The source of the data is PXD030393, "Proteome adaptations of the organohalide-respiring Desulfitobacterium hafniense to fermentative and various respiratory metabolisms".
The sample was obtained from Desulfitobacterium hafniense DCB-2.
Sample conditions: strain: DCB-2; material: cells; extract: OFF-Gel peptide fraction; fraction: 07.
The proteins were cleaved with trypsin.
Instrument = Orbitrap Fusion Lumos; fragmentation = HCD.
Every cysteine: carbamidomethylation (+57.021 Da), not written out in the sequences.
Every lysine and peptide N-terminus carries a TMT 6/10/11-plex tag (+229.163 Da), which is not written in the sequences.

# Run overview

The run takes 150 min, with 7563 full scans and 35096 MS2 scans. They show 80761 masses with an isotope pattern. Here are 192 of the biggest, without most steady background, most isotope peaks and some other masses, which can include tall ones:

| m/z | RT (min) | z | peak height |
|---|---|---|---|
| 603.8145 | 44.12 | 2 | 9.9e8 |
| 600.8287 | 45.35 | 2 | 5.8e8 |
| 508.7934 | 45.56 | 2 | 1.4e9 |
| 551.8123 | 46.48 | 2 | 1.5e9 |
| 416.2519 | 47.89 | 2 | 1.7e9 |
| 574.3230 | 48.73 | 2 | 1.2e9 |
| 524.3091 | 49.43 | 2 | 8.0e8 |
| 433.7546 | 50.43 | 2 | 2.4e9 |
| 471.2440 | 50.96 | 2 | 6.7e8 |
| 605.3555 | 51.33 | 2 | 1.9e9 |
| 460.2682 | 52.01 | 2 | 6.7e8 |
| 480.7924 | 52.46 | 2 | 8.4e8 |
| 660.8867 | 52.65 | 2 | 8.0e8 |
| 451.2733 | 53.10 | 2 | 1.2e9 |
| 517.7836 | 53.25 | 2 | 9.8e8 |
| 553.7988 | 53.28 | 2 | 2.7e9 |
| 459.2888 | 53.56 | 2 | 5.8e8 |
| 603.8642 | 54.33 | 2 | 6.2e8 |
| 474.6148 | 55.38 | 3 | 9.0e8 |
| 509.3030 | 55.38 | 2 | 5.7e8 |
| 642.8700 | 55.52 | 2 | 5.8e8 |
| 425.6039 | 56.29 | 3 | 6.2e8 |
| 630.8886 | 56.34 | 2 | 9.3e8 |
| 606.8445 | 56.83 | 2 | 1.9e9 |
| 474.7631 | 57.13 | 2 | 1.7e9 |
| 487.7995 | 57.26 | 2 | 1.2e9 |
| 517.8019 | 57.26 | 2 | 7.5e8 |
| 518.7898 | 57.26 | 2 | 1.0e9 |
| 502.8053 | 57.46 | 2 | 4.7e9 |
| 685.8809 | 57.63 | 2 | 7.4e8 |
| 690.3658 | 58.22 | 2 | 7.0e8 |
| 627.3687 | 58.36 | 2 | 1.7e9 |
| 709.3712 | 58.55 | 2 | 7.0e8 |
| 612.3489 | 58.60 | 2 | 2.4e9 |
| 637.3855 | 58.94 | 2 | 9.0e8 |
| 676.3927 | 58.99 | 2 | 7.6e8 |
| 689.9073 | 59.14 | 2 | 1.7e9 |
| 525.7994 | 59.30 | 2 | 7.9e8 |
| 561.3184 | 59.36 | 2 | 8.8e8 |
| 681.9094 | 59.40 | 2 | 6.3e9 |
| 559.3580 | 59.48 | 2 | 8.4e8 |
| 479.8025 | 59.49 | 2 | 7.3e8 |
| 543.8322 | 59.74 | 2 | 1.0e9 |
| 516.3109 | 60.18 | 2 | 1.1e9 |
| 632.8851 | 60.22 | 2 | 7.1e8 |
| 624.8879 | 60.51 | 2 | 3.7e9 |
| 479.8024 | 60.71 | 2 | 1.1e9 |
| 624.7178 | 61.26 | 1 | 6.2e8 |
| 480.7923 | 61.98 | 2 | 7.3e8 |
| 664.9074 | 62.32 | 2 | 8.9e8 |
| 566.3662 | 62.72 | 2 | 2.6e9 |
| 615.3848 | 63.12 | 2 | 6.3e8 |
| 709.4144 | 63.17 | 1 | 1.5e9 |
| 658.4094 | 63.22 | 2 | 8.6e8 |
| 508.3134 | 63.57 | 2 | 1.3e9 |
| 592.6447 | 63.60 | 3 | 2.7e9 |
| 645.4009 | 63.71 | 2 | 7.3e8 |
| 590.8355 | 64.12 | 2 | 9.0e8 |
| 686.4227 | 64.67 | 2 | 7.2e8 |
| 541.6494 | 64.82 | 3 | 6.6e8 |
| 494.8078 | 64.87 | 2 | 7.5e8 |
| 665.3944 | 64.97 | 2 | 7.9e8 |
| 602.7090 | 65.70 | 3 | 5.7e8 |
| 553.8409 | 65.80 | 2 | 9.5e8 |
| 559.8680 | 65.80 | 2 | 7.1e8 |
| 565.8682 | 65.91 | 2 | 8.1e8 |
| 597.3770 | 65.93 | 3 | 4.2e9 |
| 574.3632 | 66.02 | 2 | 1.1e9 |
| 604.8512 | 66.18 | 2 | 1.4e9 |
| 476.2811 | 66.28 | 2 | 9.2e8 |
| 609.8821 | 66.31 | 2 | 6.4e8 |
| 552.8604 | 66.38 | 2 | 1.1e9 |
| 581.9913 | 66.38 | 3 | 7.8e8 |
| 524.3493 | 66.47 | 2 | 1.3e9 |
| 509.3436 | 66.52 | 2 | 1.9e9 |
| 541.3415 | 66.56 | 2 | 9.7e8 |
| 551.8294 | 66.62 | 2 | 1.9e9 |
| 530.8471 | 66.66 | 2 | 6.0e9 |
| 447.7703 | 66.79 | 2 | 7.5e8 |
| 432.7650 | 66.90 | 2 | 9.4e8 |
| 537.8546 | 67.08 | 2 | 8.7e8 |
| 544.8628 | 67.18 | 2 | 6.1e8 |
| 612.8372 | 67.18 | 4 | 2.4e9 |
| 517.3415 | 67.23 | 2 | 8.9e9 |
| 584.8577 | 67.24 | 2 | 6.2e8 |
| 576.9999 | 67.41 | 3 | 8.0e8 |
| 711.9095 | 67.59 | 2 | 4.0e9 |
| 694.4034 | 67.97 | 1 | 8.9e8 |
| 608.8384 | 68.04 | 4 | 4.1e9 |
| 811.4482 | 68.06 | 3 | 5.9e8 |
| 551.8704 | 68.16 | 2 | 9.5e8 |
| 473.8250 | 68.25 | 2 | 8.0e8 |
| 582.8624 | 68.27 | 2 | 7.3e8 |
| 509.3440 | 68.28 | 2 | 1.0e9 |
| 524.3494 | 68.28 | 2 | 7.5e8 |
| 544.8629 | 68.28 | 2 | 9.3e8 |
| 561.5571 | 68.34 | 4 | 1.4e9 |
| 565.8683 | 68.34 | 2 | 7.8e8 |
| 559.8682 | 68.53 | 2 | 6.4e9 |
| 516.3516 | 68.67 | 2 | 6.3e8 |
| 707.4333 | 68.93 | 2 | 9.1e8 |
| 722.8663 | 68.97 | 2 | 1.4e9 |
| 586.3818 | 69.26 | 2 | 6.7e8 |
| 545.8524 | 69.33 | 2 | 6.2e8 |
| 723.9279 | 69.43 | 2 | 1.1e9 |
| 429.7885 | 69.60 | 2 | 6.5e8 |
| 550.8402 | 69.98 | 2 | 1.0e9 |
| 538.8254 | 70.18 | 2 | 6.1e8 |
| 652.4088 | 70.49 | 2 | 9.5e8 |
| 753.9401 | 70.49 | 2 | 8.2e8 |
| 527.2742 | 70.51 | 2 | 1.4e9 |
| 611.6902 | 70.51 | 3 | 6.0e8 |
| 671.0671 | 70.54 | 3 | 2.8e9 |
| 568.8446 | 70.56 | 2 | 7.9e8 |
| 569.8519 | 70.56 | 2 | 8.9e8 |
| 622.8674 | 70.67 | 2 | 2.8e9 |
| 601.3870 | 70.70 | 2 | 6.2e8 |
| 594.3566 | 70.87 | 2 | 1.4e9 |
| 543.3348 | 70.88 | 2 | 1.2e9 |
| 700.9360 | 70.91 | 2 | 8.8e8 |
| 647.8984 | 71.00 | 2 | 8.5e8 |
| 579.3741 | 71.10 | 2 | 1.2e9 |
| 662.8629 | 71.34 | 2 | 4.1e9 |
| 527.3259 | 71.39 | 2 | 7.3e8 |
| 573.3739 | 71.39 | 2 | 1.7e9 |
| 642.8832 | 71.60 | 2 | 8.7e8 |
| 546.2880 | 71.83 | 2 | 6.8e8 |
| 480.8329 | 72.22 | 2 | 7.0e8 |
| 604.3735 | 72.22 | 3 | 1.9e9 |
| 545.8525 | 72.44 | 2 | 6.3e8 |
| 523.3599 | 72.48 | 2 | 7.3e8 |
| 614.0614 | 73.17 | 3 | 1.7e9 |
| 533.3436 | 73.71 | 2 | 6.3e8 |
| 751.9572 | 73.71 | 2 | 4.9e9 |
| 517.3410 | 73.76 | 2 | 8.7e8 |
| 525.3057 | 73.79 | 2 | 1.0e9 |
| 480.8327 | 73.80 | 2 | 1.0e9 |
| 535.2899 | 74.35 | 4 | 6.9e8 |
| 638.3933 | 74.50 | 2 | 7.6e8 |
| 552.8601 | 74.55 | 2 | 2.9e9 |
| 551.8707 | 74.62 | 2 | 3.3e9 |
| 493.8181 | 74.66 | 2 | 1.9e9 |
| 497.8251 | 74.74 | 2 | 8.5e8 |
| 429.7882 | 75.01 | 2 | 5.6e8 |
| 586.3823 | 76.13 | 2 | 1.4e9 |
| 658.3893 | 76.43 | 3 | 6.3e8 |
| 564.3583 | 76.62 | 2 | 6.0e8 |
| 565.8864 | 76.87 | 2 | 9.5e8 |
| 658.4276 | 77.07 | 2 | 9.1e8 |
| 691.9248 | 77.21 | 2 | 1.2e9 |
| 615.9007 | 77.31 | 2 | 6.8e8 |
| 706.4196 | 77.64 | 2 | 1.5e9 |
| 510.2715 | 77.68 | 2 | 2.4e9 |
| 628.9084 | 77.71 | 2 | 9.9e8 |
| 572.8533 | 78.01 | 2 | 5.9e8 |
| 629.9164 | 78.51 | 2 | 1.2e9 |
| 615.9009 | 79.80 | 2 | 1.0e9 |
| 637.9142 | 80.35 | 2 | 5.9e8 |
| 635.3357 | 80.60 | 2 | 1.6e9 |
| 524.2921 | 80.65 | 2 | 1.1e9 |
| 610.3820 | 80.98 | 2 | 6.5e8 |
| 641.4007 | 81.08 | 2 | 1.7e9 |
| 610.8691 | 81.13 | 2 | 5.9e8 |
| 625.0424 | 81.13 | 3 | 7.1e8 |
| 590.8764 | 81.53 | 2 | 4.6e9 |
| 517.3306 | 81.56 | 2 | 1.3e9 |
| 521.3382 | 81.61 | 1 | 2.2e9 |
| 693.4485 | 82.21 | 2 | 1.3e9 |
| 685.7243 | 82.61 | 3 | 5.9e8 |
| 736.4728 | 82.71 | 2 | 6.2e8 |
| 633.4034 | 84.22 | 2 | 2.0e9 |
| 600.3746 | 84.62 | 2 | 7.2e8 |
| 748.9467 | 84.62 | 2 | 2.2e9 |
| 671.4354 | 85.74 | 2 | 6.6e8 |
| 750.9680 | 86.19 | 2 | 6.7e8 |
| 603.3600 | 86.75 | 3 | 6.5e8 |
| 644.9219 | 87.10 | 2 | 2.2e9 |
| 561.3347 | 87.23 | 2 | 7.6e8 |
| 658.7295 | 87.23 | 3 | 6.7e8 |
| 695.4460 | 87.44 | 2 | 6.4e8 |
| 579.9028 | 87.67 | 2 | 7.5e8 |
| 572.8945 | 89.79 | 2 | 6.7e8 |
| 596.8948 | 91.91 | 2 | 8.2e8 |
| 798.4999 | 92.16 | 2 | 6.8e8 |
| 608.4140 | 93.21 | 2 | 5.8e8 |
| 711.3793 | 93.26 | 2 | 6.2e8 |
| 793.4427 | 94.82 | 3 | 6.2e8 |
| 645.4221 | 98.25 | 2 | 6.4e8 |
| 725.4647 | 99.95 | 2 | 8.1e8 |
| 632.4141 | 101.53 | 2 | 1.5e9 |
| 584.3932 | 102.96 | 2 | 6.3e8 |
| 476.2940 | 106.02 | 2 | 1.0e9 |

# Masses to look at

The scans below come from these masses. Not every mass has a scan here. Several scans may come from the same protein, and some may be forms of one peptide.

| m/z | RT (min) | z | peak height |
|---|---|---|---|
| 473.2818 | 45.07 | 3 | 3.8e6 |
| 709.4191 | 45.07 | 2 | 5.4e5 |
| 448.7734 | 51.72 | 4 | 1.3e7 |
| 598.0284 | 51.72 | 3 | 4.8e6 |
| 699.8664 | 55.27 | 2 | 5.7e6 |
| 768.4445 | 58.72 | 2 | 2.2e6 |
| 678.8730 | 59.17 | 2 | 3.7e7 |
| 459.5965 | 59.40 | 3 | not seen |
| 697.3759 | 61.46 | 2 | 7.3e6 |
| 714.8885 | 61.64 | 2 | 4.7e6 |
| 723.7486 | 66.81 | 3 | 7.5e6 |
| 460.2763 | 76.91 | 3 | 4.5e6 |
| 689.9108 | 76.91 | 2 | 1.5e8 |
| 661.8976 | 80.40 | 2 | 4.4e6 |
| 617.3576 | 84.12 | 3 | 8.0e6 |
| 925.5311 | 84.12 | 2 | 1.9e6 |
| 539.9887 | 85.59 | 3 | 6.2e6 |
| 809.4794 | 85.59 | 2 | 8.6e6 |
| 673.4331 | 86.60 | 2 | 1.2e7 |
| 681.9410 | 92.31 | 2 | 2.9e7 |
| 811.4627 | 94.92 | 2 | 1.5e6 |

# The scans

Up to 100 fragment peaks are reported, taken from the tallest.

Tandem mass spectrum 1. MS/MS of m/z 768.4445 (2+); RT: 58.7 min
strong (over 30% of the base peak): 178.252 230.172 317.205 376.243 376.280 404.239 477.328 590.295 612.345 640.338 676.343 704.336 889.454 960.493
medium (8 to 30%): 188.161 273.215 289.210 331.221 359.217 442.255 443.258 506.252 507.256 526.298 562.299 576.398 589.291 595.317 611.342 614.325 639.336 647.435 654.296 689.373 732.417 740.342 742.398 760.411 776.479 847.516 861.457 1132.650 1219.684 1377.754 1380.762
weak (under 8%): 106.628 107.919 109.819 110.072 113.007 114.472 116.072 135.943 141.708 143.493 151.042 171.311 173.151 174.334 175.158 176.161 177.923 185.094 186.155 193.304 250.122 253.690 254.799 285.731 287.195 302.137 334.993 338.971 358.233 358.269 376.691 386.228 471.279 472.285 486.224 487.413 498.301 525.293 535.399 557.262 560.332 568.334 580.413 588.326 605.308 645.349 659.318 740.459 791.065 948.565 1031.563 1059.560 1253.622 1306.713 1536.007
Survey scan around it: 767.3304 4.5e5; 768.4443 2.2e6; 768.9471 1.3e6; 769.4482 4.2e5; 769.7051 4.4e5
Interpretation: SSPSTAEAVTK, almost certain
Fragment ions: 230.172 is whole tag | 289.210 is a1 | 302.137 is internal TAE | 317.205 is b1 | 358.269 is y1-H2O | 376.243 is a2 | 376.280 is y1 | 386.228 is b2-H2O | 404.239 is b2 | 477.328 is y2 | 486.224 is internal PSTAE | 557.262 is internal PSTAEA | 560.332 is a4 | 576.398 is y3 | 588.326 is b4 | 647.435 is y4 | 689.373 is b5 | 732.417 is a6 | 742.398 is b6-H2O | 760.411 is b6 | 776.479 is y5 | 847.516 is y6 | 861.457 is a7 | 889.454 is b7 | 948.565 is y7 | 960.493 is b8 | 1031.563 is a9 | 1059.560 is b9 | 1132.650 is y9 | 1219.684 is y10

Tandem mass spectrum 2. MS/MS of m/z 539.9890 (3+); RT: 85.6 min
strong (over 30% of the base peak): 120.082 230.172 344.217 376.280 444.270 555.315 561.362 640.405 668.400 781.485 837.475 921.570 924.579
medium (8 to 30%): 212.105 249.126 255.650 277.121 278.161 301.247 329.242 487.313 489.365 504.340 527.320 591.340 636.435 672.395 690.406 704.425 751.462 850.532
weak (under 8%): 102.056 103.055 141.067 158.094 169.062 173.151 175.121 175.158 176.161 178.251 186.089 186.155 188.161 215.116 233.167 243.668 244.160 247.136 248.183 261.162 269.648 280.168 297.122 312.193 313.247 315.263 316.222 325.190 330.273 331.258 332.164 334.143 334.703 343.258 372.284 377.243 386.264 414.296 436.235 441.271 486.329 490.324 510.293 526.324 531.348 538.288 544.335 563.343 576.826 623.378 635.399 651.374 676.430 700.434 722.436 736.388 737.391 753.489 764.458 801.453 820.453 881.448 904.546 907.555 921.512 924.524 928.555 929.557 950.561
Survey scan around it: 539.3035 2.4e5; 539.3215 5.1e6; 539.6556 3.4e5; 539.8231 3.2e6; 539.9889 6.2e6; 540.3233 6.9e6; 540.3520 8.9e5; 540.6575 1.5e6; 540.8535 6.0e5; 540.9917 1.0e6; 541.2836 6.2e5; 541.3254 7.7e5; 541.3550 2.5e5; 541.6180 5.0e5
Interpretation: NPNLIFEGQK, almost certain
Fragment ions: 102.056 is Imm-E | 120.082 is Imm-F | 158.094 is internal GQ-CO | 186.089 is internal GQ | 212.105 is internal PN | 230.172 is whole tag | 233.167 is internal IF-CO | 244.160 is y2-NH3^2 | 249.126 is internal FE-CO | 261.162 is internal IF | 277.121 is internal FE | 316.222 is a1 | 325.190 is internal PNL | 334.143 is internal FEG | 344.217 is b1 | 376.280 is y1 | 441.271 is b2 | 486.329 is y2-H2O | 487.313 is y2-NH3 | 504.340 is y2 | 527.320 is a3 | 538.288 is b3-NH3 | 544.335 is y3-NH3 | 555.315 is b3 | 561.362 is y3 | 640.405 is a4 | 651.374 is b4-NH3 | 668.400 is b4 | 672.395 is y4-H2O | 690.406 is y4 | 753.489 is a5 | 764.458 is b5-NH3 | 781.485 is b5 | 820.453 is y5-NH3 | 837.475 is y5 | 928.555 is b6 | 950.561 is y6

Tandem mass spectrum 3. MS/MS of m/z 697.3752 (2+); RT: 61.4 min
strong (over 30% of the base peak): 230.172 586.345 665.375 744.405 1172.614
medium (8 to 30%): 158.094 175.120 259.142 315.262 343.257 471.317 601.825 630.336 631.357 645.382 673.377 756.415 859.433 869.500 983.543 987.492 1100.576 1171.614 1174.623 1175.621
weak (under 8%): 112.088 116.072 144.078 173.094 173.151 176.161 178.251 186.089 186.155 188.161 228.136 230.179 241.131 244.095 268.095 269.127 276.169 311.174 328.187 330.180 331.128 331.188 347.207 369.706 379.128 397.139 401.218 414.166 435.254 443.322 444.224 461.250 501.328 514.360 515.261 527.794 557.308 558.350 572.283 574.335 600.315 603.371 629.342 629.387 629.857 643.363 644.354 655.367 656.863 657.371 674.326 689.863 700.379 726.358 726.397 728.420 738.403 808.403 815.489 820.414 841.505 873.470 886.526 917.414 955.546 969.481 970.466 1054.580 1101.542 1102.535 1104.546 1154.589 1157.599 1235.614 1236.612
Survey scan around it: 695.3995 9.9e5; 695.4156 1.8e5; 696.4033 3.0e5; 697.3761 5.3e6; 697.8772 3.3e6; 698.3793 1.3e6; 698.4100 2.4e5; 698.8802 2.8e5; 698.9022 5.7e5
Interpretation: IQDSM(+15.99)LNATR, almost certain
Fragment ions: 112.088 is Imm-R-NH3 | 158.094 is y1-NH3 | 175.120 is y1 | 230.172 is whole tag | 259.142 is y2-NH3 | 276.169 is y2 | 315.262 is a1 | 330.180 is y3-NH3 | 331.128 is internal QDS | 343.257 is b1 | 347.207 is y3 | 443.322 is a2 | 444.224 is y4-NH3 | 461.250 is y4 | 471.317 is b2 | 557.308 is y5-NH3 | 558.350 is a3 | 574.335 is y5 | 586.345 is b3 | 645.382 is a4 | 655.367 is b4-H2O | 657.371 is y6-CH4SO | 665.375 is precursor-CH4SO^2 | 673.377 is b4 | 744.405 is y7-CH4SO | 756.415 is b5-CH4SO | 808.403 is y7 | 820.414 is b5 | 859.433 is y8-CH4SO | 869.500 is b6-CH4SO | 983.543 is b7-CH4SO | 987.492 is y9-CH4SO | 1054.580 is b8-CH4SO | 1100.576 is b8-H2O

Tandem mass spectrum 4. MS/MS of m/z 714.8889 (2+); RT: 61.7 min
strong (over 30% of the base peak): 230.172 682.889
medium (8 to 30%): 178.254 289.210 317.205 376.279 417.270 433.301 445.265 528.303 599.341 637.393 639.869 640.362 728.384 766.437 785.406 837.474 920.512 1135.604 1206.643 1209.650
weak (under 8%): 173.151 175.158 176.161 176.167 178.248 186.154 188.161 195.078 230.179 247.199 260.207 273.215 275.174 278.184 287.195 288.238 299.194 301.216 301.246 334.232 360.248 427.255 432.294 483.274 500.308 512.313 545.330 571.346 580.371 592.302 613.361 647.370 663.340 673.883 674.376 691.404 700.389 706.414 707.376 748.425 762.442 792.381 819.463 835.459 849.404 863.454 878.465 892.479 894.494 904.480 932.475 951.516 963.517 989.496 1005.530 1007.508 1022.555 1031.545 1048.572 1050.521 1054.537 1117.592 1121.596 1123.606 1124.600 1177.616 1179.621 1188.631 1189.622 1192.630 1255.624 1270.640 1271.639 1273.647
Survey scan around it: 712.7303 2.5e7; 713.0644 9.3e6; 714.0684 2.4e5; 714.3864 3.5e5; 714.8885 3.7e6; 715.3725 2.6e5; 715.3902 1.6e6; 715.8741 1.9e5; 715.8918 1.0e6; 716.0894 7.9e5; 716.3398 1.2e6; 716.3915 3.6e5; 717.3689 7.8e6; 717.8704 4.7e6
Interpretation: SQM(+15.99)AEGFGK, almost certain
Fragment ions: 230.172 is whole tag | 289.210 is a1 | 317.205 is b1 | 376.279 is y1 | 417.270 is a2 | 427.255 is b2-H2O | 433.301 is y2 | 445.265 is b2 | 528.303 is b3-CH4SO | 580.371 is y3 | 592.302 is b3 | 599.341 is b4-CH4SO | 637.393 is y4 | 663.340 is b4 | 682.889 is precursor-CH4SO^2 | 728.384 is b5-CH4SO | 748.425 is y5-H2O | 766.437 is y5 | 785.406 is b6-CH4SO | 792.381 is b5 | 819.463 is y6-H2O | 837.474 is y6 | 849.404 is b6 | 920.512 is y7-CH4SO | 932.475 is b7-CH4SO | 989.496 is b8-CH4SO | 1048.572 is y8-CH4SO

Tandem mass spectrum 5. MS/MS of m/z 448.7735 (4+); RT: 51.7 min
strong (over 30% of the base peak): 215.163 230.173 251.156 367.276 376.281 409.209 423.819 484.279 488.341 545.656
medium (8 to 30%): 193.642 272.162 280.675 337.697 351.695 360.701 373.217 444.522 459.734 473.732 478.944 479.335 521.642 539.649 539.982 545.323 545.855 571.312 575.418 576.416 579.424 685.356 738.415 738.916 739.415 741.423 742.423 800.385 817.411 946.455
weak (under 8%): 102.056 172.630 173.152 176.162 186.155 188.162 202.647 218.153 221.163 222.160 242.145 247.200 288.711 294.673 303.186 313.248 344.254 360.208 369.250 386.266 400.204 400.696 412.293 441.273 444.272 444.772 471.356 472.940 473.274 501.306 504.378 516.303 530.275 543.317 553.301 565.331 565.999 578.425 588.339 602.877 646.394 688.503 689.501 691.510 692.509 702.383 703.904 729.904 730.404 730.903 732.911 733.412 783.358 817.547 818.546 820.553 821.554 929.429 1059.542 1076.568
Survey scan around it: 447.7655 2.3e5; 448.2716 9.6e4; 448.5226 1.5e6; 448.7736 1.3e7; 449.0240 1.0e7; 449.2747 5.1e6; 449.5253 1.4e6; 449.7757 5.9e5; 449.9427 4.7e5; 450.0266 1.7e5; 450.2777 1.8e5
Interpretation: RDSNDELKK, almost certain
Fragment ions: 102.056 is Imm-E | 193.642 is b1^2 | 230.173 is whole tag | 251.156 is b2^2 | 294.673 is b3^2 | 351.695 is b4^2 | 367.276 is y2^2 | 376.281 is y1 | 400.204 is b5-H2O^2 | 400.696 is b5-NH3^2 | 409.209 is b5^2 | 423.819 is y3^2 | 444.272 is precursor-H2O^4 | 444.522 is precursor-NH3^4 | 444.772 is precursor-NH3^4 M+1 | 471.356 is internal LK | 472.940 is b8^3 | 473.274 is b8^3 M+1 | 473.732 is b6^2 | 479.335 is y4-H2O^2 | 484.279 is b2-NH3 | 488.341 is y4^2 | 501.306 is b2 | 530.275 is b7^2 | 545.855 is y5^2 | 571.312 is b3-NH3 | 588.339 is b3 | 602.877 is y6^2 | 646.394 is y7^2 | 685.356 is b4-NH3 | 702.383 is b4 | 703.904 is y8^2 | 800.385 is b5-NH3 | 817.411 is b5 | 929.429 is b6-NH3 | 946.455 is b6 | 1059.542 is b7

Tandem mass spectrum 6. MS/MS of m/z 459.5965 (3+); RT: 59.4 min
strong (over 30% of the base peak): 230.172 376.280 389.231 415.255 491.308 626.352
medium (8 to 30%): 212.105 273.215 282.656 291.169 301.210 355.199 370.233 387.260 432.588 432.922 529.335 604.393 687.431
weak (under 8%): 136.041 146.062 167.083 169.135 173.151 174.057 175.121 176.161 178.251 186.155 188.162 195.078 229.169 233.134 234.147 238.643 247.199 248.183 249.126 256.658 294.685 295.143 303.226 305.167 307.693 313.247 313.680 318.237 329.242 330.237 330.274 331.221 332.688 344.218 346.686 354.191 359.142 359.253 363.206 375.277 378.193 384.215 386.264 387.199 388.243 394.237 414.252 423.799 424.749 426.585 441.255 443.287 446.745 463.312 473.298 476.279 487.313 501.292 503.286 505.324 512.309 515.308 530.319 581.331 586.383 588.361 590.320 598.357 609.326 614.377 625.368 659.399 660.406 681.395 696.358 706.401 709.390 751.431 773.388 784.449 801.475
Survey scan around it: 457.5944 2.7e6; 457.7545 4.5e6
Interpretation: ANPNM(+15.99)LDK, almost certain
Fragment ions: 212.105 is internal NP | 230.172 is whole tag | 273.215 is a1 | 301.210 is b1 | 359.142 is internal PNM(+15.99) | 359.253 is y1-NH3 | 376.280 is y1 | 387.260 is a2 | 415.255 is b2 | 473.298 is y2-H2O | 491.308 is y2 | 512.309 is b3 | 586.383 is y3-H2O | 598.357 is a4 | 604.393 is y3 | 609.326 is b4-NH3 | 626.352 is b4 | 687.431 is y4-CH4SO | 709.390 is b5-CH4SO | 751.431 is y4 | 773.388 is b5 | 801.475 is y5-CH4SO

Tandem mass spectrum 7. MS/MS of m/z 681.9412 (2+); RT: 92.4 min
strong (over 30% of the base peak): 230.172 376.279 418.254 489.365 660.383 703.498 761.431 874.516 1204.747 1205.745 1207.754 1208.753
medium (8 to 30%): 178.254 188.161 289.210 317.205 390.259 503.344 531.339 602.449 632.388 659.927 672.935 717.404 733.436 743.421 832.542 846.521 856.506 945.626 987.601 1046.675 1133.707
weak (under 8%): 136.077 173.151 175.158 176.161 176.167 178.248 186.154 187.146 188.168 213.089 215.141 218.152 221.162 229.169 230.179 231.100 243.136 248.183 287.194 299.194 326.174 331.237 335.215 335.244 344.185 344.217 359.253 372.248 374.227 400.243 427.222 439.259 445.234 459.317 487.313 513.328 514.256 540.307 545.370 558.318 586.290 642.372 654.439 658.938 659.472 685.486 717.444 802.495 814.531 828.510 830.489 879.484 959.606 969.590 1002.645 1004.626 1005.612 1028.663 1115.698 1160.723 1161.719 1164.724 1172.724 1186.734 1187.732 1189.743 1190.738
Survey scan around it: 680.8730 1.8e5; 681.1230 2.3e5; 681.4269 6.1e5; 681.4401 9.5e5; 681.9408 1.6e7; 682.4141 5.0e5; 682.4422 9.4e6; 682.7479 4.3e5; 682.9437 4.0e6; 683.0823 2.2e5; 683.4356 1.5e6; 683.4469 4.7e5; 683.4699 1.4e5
Interpretation: STLETILK, almost certain
Fragment ions: 187.146 is internal TL-CO | 213.089 is internal ET-H2O | 215.141 is internal TL | 230.172 is whole tag | 231.100 is internal ET | 243.136 is internal LE | 289.210 is a1 | 317.205 is b1 | 326.174 is internal TLE-H2O | 344.185 is internal TLE | 359.253 is y1-NH3 | 376.279 is y1 | 390.259 is a2 | 400.243 is b2-H2O | 418.254 is b2 | 445.234 is internal TLET | 489.365 is y2 | 503.344 is a3 | 513.328 is b3-H2O | 531.339 is b3 | 602.449 is y3 | 632.388 is a4 | 642.372 is b4-H2O | 660.383 is b4 | 672.935 is precursor-H2O^2 | 685.486 is y4-H2O | 703.498 is y4 | 733.436 is a5 | 743.421 is b5-H2O | 761.431 is b5 | 814.531 is y5-H2O | 832.542 is y5 | 846.521 is a6 | 856.506 is b6-H2O | 874.516 is b6 | 945.626 is y6 | 959.606 is a7 | 969.590 is b7-H2O | 987.601 is b7 | 1028.663 is y7-H2O | 1046.675 is y7

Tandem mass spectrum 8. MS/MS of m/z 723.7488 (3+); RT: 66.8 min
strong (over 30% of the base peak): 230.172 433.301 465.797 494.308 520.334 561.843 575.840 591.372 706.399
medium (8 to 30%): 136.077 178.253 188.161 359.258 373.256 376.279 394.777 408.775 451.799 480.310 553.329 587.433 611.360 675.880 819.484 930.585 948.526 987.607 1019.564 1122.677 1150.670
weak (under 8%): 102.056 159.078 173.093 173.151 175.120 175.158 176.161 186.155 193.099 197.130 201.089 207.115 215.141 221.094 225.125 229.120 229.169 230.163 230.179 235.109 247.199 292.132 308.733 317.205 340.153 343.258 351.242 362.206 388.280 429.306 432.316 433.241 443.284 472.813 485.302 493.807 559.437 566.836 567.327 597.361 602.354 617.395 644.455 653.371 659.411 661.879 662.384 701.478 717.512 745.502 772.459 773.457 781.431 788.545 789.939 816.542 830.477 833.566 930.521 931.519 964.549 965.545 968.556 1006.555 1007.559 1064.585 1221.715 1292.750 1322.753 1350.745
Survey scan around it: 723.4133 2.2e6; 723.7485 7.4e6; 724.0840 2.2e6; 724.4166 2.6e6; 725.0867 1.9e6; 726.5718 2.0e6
Interpretation: KGTANGYAELDASGK, almost certain
Fragment ions: 102.056 is Imm-E | 136.077 is Imm-Y | 159.078 is internal GT | 173.093 is internal TA | 193.099 is internal GY-CO | 201.089 is internal AE | 207.115 is internal YA-CO | 221.094 is internal GY | 229.120 is internal LD | 230.172 is whole tag | 235.109 is internal YA | 292.132 is internal GYA | 373.256 is b3^2 | 376.279 is y1 | 408.775 is b4^2 | 433.301 is y2 | 465.797 is b5^2 | 485.302 is b6-H2O^2 | 494.308 is b6^2 | 520.334 is y3 | 559.437 is a1 | 566.836 is b7-H2O^2 | 567.327 is b7-NH3^2 | 575.840 is b7^2 | 587.433 is b1 | 591.372 is y4 | 602.354 is b8-H2O^2 | 611.360 is b8^2 | 644.455 is b2 | 675.880 is b9^2 | 706.399 is y5 | 717.512 is a3 | 745.502 is b3 | 781.431 is b11-NH3^2 | 788.545 is a4 | 789.939 is b11^2 | 816.542 is b4 | 819.484 is y6 | 930.521 is y7-H2O | 930.585 is b5 | 948.526 is y7 | 987.607 is b6 | 1019.564 is y8 | 1122.677 is a7 | 1150.670 is b7 | 1221.715 is b8 | 1322.753 is a9 | 1350.745 is b9

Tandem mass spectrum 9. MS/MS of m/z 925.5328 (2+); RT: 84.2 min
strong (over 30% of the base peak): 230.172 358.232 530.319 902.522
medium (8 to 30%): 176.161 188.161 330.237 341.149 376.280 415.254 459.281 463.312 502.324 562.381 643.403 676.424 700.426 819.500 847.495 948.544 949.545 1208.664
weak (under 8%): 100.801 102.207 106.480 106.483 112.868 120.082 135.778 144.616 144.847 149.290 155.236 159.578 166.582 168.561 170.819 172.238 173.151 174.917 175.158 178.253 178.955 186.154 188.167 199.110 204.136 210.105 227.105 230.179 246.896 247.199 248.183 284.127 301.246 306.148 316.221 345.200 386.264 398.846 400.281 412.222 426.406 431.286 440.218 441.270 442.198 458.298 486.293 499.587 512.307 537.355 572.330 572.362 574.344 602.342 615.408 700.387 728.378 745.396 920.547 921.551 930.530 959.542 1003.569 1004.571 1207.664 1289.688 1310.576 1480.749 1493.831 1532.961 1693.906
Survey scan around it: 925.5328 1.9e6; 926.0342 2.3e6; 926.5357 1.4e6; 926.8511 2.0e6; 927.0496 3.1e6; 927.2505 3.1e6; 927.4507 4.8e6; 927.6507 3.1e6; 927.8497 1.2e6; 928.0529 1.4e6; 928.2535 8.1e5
Interpretation: QTALGFTPENVSK, almost certain
Fragment ions: 120.082 is Imm-F | 199.110 is internal TP | 227.105 is internal PE | 230.172 is whole tag | 306.148 is internal GFT | 330.237 is a1 | 341.149 is internal PEN | 358.232 is b1 | 376.280 is y1 | 431.286 is a2 | 440.218 is internal PENV | 441.270 is b2-H2O | 442.198 is internal TPEN | 459.281 is b2 | 463.312 is y2 | 502.324 is a3 | 512.307 is b3-H2O | 530.319 is b3 | 562.381 is y3 | 615.408 is a4 | 643.403 is b4 | 676.424 is y4 | 700.426 is b5 | 819.500 is a6 | 847.495 is b6 | 902.522 is y6 | 920.547 is a7 | 930.530 is b7-H2O | 948.544 is b7 | 949.545 is b7 M+1 | 1003.569 is y7 | 1004.571 is y7 M+1 | 1207.664 is y9

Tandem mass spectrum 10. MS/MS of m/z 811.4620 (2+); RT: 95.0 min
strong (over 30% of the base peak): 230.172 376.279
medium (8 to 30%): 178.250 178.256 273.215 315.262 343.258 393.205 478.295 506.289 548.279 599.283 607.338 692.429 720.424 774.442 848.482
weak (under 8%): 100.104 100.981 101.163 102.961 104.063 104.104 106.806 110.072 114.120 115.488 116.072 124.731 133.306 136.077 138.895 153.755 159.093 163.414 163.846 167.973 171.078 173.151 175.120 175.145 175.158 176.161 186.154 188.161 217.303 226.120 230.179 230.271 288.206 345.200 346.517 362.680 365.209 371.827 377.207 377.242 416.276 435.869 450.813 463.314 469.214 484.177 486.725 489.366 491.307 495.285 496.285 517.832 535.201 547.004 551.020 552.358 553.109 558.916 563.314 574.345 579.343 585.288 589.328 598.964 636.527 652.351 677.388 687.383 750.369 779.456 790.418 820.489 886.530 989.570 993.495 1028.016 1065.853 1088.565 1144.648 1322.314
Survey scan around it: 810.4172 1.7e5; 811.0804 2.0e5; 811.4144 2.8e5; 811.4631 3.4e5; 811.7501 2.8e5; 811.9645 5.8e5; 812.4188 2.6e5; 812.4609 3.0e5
Interpretation: M(+31.99)LTIQPWDK, highly likely
Fragment ions: 159.093 is Imm-W | 230.172 is whole tag | 365.209 is a1 | 376.279 is y1 | 393.205 is b1 | 478.295 is a2 | 491.307 is y2 | 506.289 is b2 | 579.343 is a3 | 589.328 is b3-H2O | 607.338 is b3 | 677.388 is y3 | 692.429 is a4 | 720.424 is b4 | 774.442 is y4 | 820.489 is a5 | 848.482 is b5

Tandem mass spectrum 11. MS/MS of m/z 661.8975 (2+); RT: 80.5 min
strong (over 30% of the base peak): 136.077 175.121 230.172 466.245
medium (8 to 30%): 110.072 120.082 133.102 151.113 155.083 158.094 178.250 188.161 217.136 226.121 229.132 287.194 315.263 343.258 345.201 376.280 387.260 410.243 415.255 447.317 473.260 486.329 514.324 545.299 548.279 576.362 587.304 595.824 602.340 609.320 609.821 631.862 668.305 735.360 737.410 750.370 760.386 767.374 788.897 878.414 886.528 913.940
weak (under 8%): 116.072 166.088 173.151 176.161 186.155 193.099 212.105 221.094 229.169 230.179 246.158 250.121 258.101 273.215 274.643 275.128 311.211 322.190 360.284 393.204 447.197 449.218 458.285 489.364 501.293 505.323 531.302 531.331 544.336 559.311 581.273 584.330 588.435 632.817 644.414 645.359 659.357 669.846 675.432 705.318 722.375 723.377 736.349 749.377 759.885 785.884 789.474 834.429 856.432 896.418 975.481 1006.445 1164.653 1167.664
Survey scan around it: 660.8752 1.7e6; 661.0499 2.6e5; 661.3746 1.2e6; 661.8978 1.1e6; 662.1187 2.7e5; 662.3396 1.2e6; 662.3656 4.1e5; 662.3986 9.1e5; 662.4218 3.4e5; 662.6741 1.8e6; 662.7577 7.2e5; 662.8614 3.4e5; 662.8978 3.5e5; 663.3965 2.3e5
Interpretation: M(+31.99)INDVLK, about even
Fragment ions: 230.172 is whole tag | 376.280 is y1 | 393.204 is b1 | 489.364 is y2 | 588.435 is y3 | 735.360 is b4 | 834.429 is b5

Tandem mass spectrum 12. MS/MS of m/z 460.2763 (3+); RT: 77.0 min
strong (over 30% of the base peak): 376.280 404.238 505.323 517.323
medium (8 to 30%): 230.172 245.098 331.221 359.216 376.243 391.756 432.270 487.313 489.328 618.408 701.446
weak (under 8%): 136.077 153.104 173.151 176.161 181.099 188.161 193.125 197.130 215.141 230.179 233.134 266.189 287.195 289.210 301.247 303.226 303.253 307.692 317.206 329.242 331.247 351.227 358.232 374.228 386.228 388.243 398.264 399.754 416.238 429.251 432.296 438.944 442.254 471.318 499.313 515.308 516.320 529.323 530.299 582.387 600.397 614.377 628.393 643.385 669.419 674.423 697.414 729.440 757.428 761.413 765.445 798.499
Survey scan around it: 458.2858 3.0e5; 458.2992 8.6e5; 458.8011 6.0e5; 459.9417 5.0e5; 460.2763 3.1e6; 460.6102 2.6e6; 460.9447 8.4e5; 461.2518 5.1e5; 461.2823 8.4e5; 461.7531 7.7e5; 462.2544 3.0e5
Interpretation: SSLPM(+15.99)IEK, almost certain
Fragment ions: 230.172 is whole tag | 245.098 is internal PM(+15.99) | 289.210 is a1 | 317.206 is b1 | 376.243 is a2 | 376.280 is y1 | 386.228 is b2-H2O | 404.238 is b2 | 438.944 is precursor-CH4SO^3 | 487.313 is y2-H2O | 489.328 is a3 | 499.313 is b3-H2O | 505.323 is y2 | 517.323 is b3 | 600.397 is y3-H2O | 614.377 is b4 | 618.408 is y3 | 697.414 is b5-CH4SO | 701.446 is y4-CH4SO | 761.413 is b5 | 765.445 is y4 | 798.499 is y5-CH4SO

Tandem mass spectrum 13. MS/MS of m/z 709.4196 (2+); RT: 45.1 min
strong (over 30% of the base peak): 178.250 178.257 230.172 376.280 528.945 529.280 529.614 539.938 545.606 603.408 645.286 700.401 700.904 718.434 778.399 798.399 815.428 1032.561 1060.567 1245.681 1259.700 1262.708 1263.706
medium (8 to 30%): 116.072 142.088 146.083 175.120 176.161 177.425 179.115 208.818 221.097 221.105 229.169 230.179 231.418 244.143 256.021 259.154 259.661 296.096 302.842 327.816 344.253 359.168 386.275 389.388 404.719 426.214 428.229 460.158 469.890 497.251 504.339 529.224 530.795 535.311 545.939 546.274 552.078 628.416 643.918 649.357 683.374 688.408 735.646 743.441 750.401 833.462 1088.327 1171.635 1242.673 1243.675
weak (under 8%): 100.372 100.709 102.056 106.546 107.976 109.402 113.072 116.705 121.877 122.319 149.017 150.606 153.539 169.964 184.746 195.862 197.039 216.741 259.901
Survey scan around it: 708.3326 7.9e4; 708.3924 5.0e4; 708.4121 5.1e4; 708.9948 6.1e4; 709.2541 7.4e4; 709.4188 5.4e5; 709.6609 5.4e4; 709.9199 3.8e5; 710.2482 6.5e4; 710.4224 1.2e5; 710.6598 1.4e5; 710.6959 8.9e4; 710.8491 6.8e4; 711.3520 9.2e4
Interpretation: RAQDDVQK, almost certain
Fragment ions: 230.172 is whole tag | 376.280 is y1 | 386.275 is b1 | 504.339 is y2 | 603.408 is y3 | 683.374 is b4-NH3 | 700.401 is b4 | 700.904 is precursor-NH3^2 | 718.434 is y4 | 798.399 is b5-NH3 | 815.428 is b5 | 833.462 is y5 | 1032.561 is y7

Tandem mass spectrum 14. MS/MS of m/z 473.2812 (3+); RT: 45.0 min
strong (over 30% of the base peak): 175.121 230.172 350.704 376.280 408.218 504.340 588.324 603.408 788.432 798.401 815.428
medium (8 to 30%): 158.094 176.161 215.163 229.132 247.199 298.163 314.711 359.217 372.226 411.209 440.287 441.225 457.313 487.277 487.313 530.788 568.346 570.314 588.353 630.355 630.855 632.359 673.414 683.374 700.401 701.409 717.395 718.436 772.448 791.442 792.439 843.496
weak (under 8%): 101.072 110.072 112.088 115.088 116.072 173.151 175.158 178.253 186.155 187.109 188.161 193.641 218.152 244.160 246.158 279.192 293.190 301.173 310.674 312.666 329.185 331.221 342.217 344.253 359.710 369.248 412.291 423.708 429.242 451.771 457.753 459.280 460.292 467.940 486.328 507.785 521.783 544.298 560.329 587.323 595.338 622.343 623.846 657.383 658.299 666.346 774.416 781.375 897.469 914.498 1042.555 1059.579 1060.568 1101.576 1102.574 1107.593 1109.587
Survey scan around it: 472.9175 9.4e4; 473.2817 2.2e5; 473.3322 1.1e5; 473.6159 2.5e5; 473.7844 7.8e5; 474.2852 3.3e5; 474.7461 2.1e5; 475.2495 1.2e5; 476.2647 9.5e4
Same neutral mass as scan 13, in a different charge state and at about the same time. Shared peaks include that scan's b4, b5, y1, y2, y3 and y4.
Interpretation: RAQDDVQK, almost certain
Fragment ions: 101.072 is Imm-Q | 112.088 is Imm-R-NH3 | 193.641 is b1^2 | 230.172 is whole tag | 244.160 is y2-NH3^2 | 293.190 is b3^2 | 350.704 is b4^2 | 376.280 is y1 | 408.218 is b5^2 | 440.287 is b2-NH3 | 457.313 is b2 | 457.753 is b6^2 | 486.328 is y2-H2O | 487.313 is y2-NH3 | 504.340 is y2 | 507.785 is y7-H2O^2 | 521.783 is b7^2 | 568.346 is b3-NH3 | 603.408 is y3 | 683.374 is b4-NH3 | 700.401 is b4 | 701.409 is y4-NH3 | 718.436 is y4 | 798.401 is b5-NH3 | 815.428 is b5 | 897.469 is b6-NH3 | 914.498 is b6 | 1042.555 is b7

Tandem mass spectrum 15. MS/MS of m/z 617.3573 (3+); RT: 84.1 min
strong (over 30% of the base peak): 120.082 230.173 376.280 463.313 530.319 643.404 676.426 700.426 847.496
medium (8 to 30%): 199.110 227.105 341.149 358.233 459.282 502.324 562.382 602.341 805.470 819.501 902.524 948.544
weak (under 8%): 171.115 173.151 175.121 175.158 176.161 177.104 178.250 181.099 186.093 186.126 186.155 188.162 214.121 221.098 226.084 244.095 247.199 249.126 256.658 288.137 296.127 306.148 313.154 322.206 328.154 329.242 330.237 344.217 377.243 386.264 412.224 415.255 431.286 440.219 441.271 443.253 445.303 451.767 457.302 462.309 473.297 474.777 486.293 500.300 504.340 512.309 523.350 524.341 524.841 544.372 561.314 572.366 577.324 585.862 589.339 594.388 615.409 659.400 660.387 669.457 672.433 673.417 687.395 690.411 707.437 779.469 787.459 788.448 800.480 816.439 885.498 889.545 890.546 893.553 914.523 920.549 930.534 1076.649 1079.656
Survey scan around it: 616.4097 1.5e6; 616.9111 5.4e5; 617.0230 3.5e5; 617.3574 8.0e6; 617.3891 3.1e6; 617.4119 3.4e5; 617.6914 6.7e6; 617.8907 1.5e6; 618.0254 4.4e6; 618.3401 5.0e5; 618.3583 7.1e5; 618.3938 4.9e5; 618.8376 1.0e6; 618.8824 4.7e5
The same neutral mass as scan 9, at another charge and at about the same time. The peaks in common include scan 9's b5, b6, b7, y1, y2, y3, y4 and y6.
Interpretation: QTALGFTPENVSK, almost certain
Fragment ions: 120.082 is Imm-F | 171.115 is internal LG | 181.099 is internal TP-H2O | 186.126 is internal NV-CO | 199.110 is internal TP | 214.121 is internal NV | 226.084 is internal EN-H2O | 227.105 is internal PE | 230.173 is whole tag | 244.095 is internal EN | 249.126 is internal FT | 288.137 is internal GFT-H2O | 306.148 is internal GFT | 328.154 is internal TPE | 330.237 is a1 | 341.149 is internal PEN | 358.233 is b1 | 376.280 is y1 | 431.286 is a2 | 440.219 is internal PENV | 441.271 is b2-H2O | 443.253 is y6-NH3^2 | 445.303 is y2-H2O | 451.767 is y6^2 | 459.282 is b2 | 463.313 is y2 | 502.324 is a3 | 512.309 is b3-H2O | 530.319 is b3 | 544.372 is y3-H2O | 562.382 is y3 | 615.409 is a4 | 643.404 is b4 | 659.400 is y4-NH3 | 672.433 is a5 | 676.426 is y4 | 687.395 is y11-H2O^2 | 700.426 is b5 | 787.459 is y5-H2O | 788.448 is y5-NH3 | 805.470 is y5 | 819.501 is a6 | 847.496 is b6 | 885.498 is y6-NH3 | 902.524 is y6 | 920.549 is a7 | 930.534 is b7-H2O | 948.544 is b7
Probably co-isolated: VGSEVVNSAGQAFK, charge 3, m/z 617.69; its peaks: 386.264 is b2 | 473.297 is b3 | 523.350 is y2 | 594.388 is y3 | 602.341 is b4 | 779.469 is y5 | 800.480 is b6 | 914.523 is b7

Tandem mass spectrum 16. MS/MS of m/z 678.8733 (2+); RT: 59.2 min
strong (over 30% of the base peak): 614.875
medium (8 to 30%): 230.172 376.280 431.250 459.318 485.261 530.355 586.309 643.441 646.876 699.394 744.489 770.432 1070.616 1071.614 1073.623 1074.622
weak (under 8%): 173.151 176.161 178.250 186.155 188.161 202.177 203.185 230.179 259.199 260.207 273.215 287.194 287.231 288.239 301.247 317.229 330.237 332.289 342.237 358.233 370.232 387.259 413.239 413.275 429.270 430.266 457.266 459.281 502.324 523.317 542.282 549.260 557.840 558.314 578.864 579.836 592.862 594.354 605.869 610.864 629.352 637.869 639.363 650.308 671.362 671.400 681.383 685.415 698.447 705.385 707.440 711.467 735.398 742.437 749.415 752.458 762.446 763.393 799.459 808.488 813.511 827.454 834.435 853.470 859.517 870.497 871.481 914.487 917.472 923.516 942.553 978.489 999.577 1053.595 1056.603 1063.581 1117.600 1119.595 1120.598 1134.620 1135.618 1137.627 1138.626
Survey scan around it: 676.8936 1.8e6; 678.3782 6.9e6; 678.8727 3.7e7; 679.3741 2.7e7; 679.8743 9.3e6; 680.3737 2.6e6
Interpretation: GM(+15.99)DTLAM(+15.99)K, highly likely
Fragment ions: 230.172 is whole tag | 259.199 is a1 | 287.194 is b1 | 370.232 is b2-CH4SO | 376.280 is y1 | 459.318 is y2-CH4SO | 485.261 is b3-CH4SO | 523.317 is y2 | 530.355 is y3-CH4SO | 549.260 is b3 | 586.309 is b4-CH4SO | 594.354 is y3 | 643.441 is y4-CH4SO | 646.876 is precursor-CH4SO^2 | 650.308 is b4 | 699.394 is b5-CH4SO | 707.440 is y4 | 735.398 is a5 | 744.489 is y5-CH4SO | 763.393 is b5 | 770.432 is b6-CH4SO | 808.488 is y5 | 834.435 is b6 | 859.517 is y6-CH4SO | 917.472 is b7-CH4SO | 923.516 is y6

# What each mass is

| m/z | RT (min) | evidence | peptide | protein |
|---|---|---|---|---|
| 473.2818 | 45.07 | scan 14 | RAQDDVQK | frr |
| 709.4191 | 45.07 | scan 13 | RAQDDVQK | frr |
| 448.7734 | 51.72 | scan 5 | RDSNDELKK | frr |
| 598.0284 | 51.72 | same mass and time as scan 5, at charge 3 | RDSNDELKK | frr |
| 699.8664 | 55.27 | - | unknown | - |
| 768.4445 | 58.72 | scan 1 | SSPSTAEAVTK | pheA |
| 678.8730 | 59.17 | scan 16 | GM(+15.99)DTLAM(+15.99)K | glyA |
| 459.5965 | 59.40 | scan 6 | ANPNM(+15.99)LDK | frr |
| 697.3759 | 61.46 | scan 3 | IQDSM(+15.99)LNATR | pheA |
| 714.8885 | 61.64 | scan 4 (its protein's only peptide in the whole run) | SQM(+15.99)AEGFGK | arsC (rests on one peptide) |
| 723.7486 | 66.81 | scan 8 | KGTANGYAELDASGK | Tail fiber protein (B8FZ58) |
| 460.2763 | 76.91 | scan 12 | SSLPM(+15.99)IEK | frr |
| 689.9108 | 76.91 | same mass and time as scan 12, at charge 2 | SSLPM(+15.99)IEK | frr |
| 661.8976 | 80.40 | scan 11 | M(+31.99)INDVLK (only a guess) | frr, if the peptide is right |
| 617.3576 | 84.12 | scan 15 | QTALGFTPENVSK | Tail fiber protein (B8FZ58) |
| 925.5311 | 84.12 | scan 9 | QTALGFTPENVSK | Tail fiber protein (B8FZ58) |
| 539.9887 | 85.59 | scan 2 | NPNLIFEGQK | Peptidoglycan-binding LysM (B8FS48) |
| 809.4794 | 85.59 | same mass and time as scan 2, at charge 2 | NPNLIFEGQK | Peptidoglycan-binding LysM (B8FS48) |
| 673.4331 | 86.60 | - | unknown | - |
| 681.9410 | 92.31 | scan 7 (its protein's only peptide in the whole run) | STLETILK | Alkyl hydroperoxide reductase/ Thiol specific antioxidant/ Mal allergen (B8FSV3) (rests on one peptide) |
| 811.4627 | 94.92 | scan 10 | M(+31.99)LTIQPWDK | frr |

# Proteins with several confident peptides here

- Scans 1 and 3: 2 peptides of Prephenate dehydratase (pheA, B8G013). These scans cover residues 134-144 and 174-183 of its 286 residues.
- Scans 5, 6, 10, 12, 13 and 14: 5 peptides of Ribosome-recycling factor (frr, B8FRG2). These scans cover residues 32-39, 64-80, 133-141 and 155-162 of its 185 residues. Scan 11 may belong here too.
- Scans 8, 9 and 15: 2 peptides of Tail fiber protein (Dhaf_4815, B8FZ58). These scans cover residues 49-76 of its 252 residues.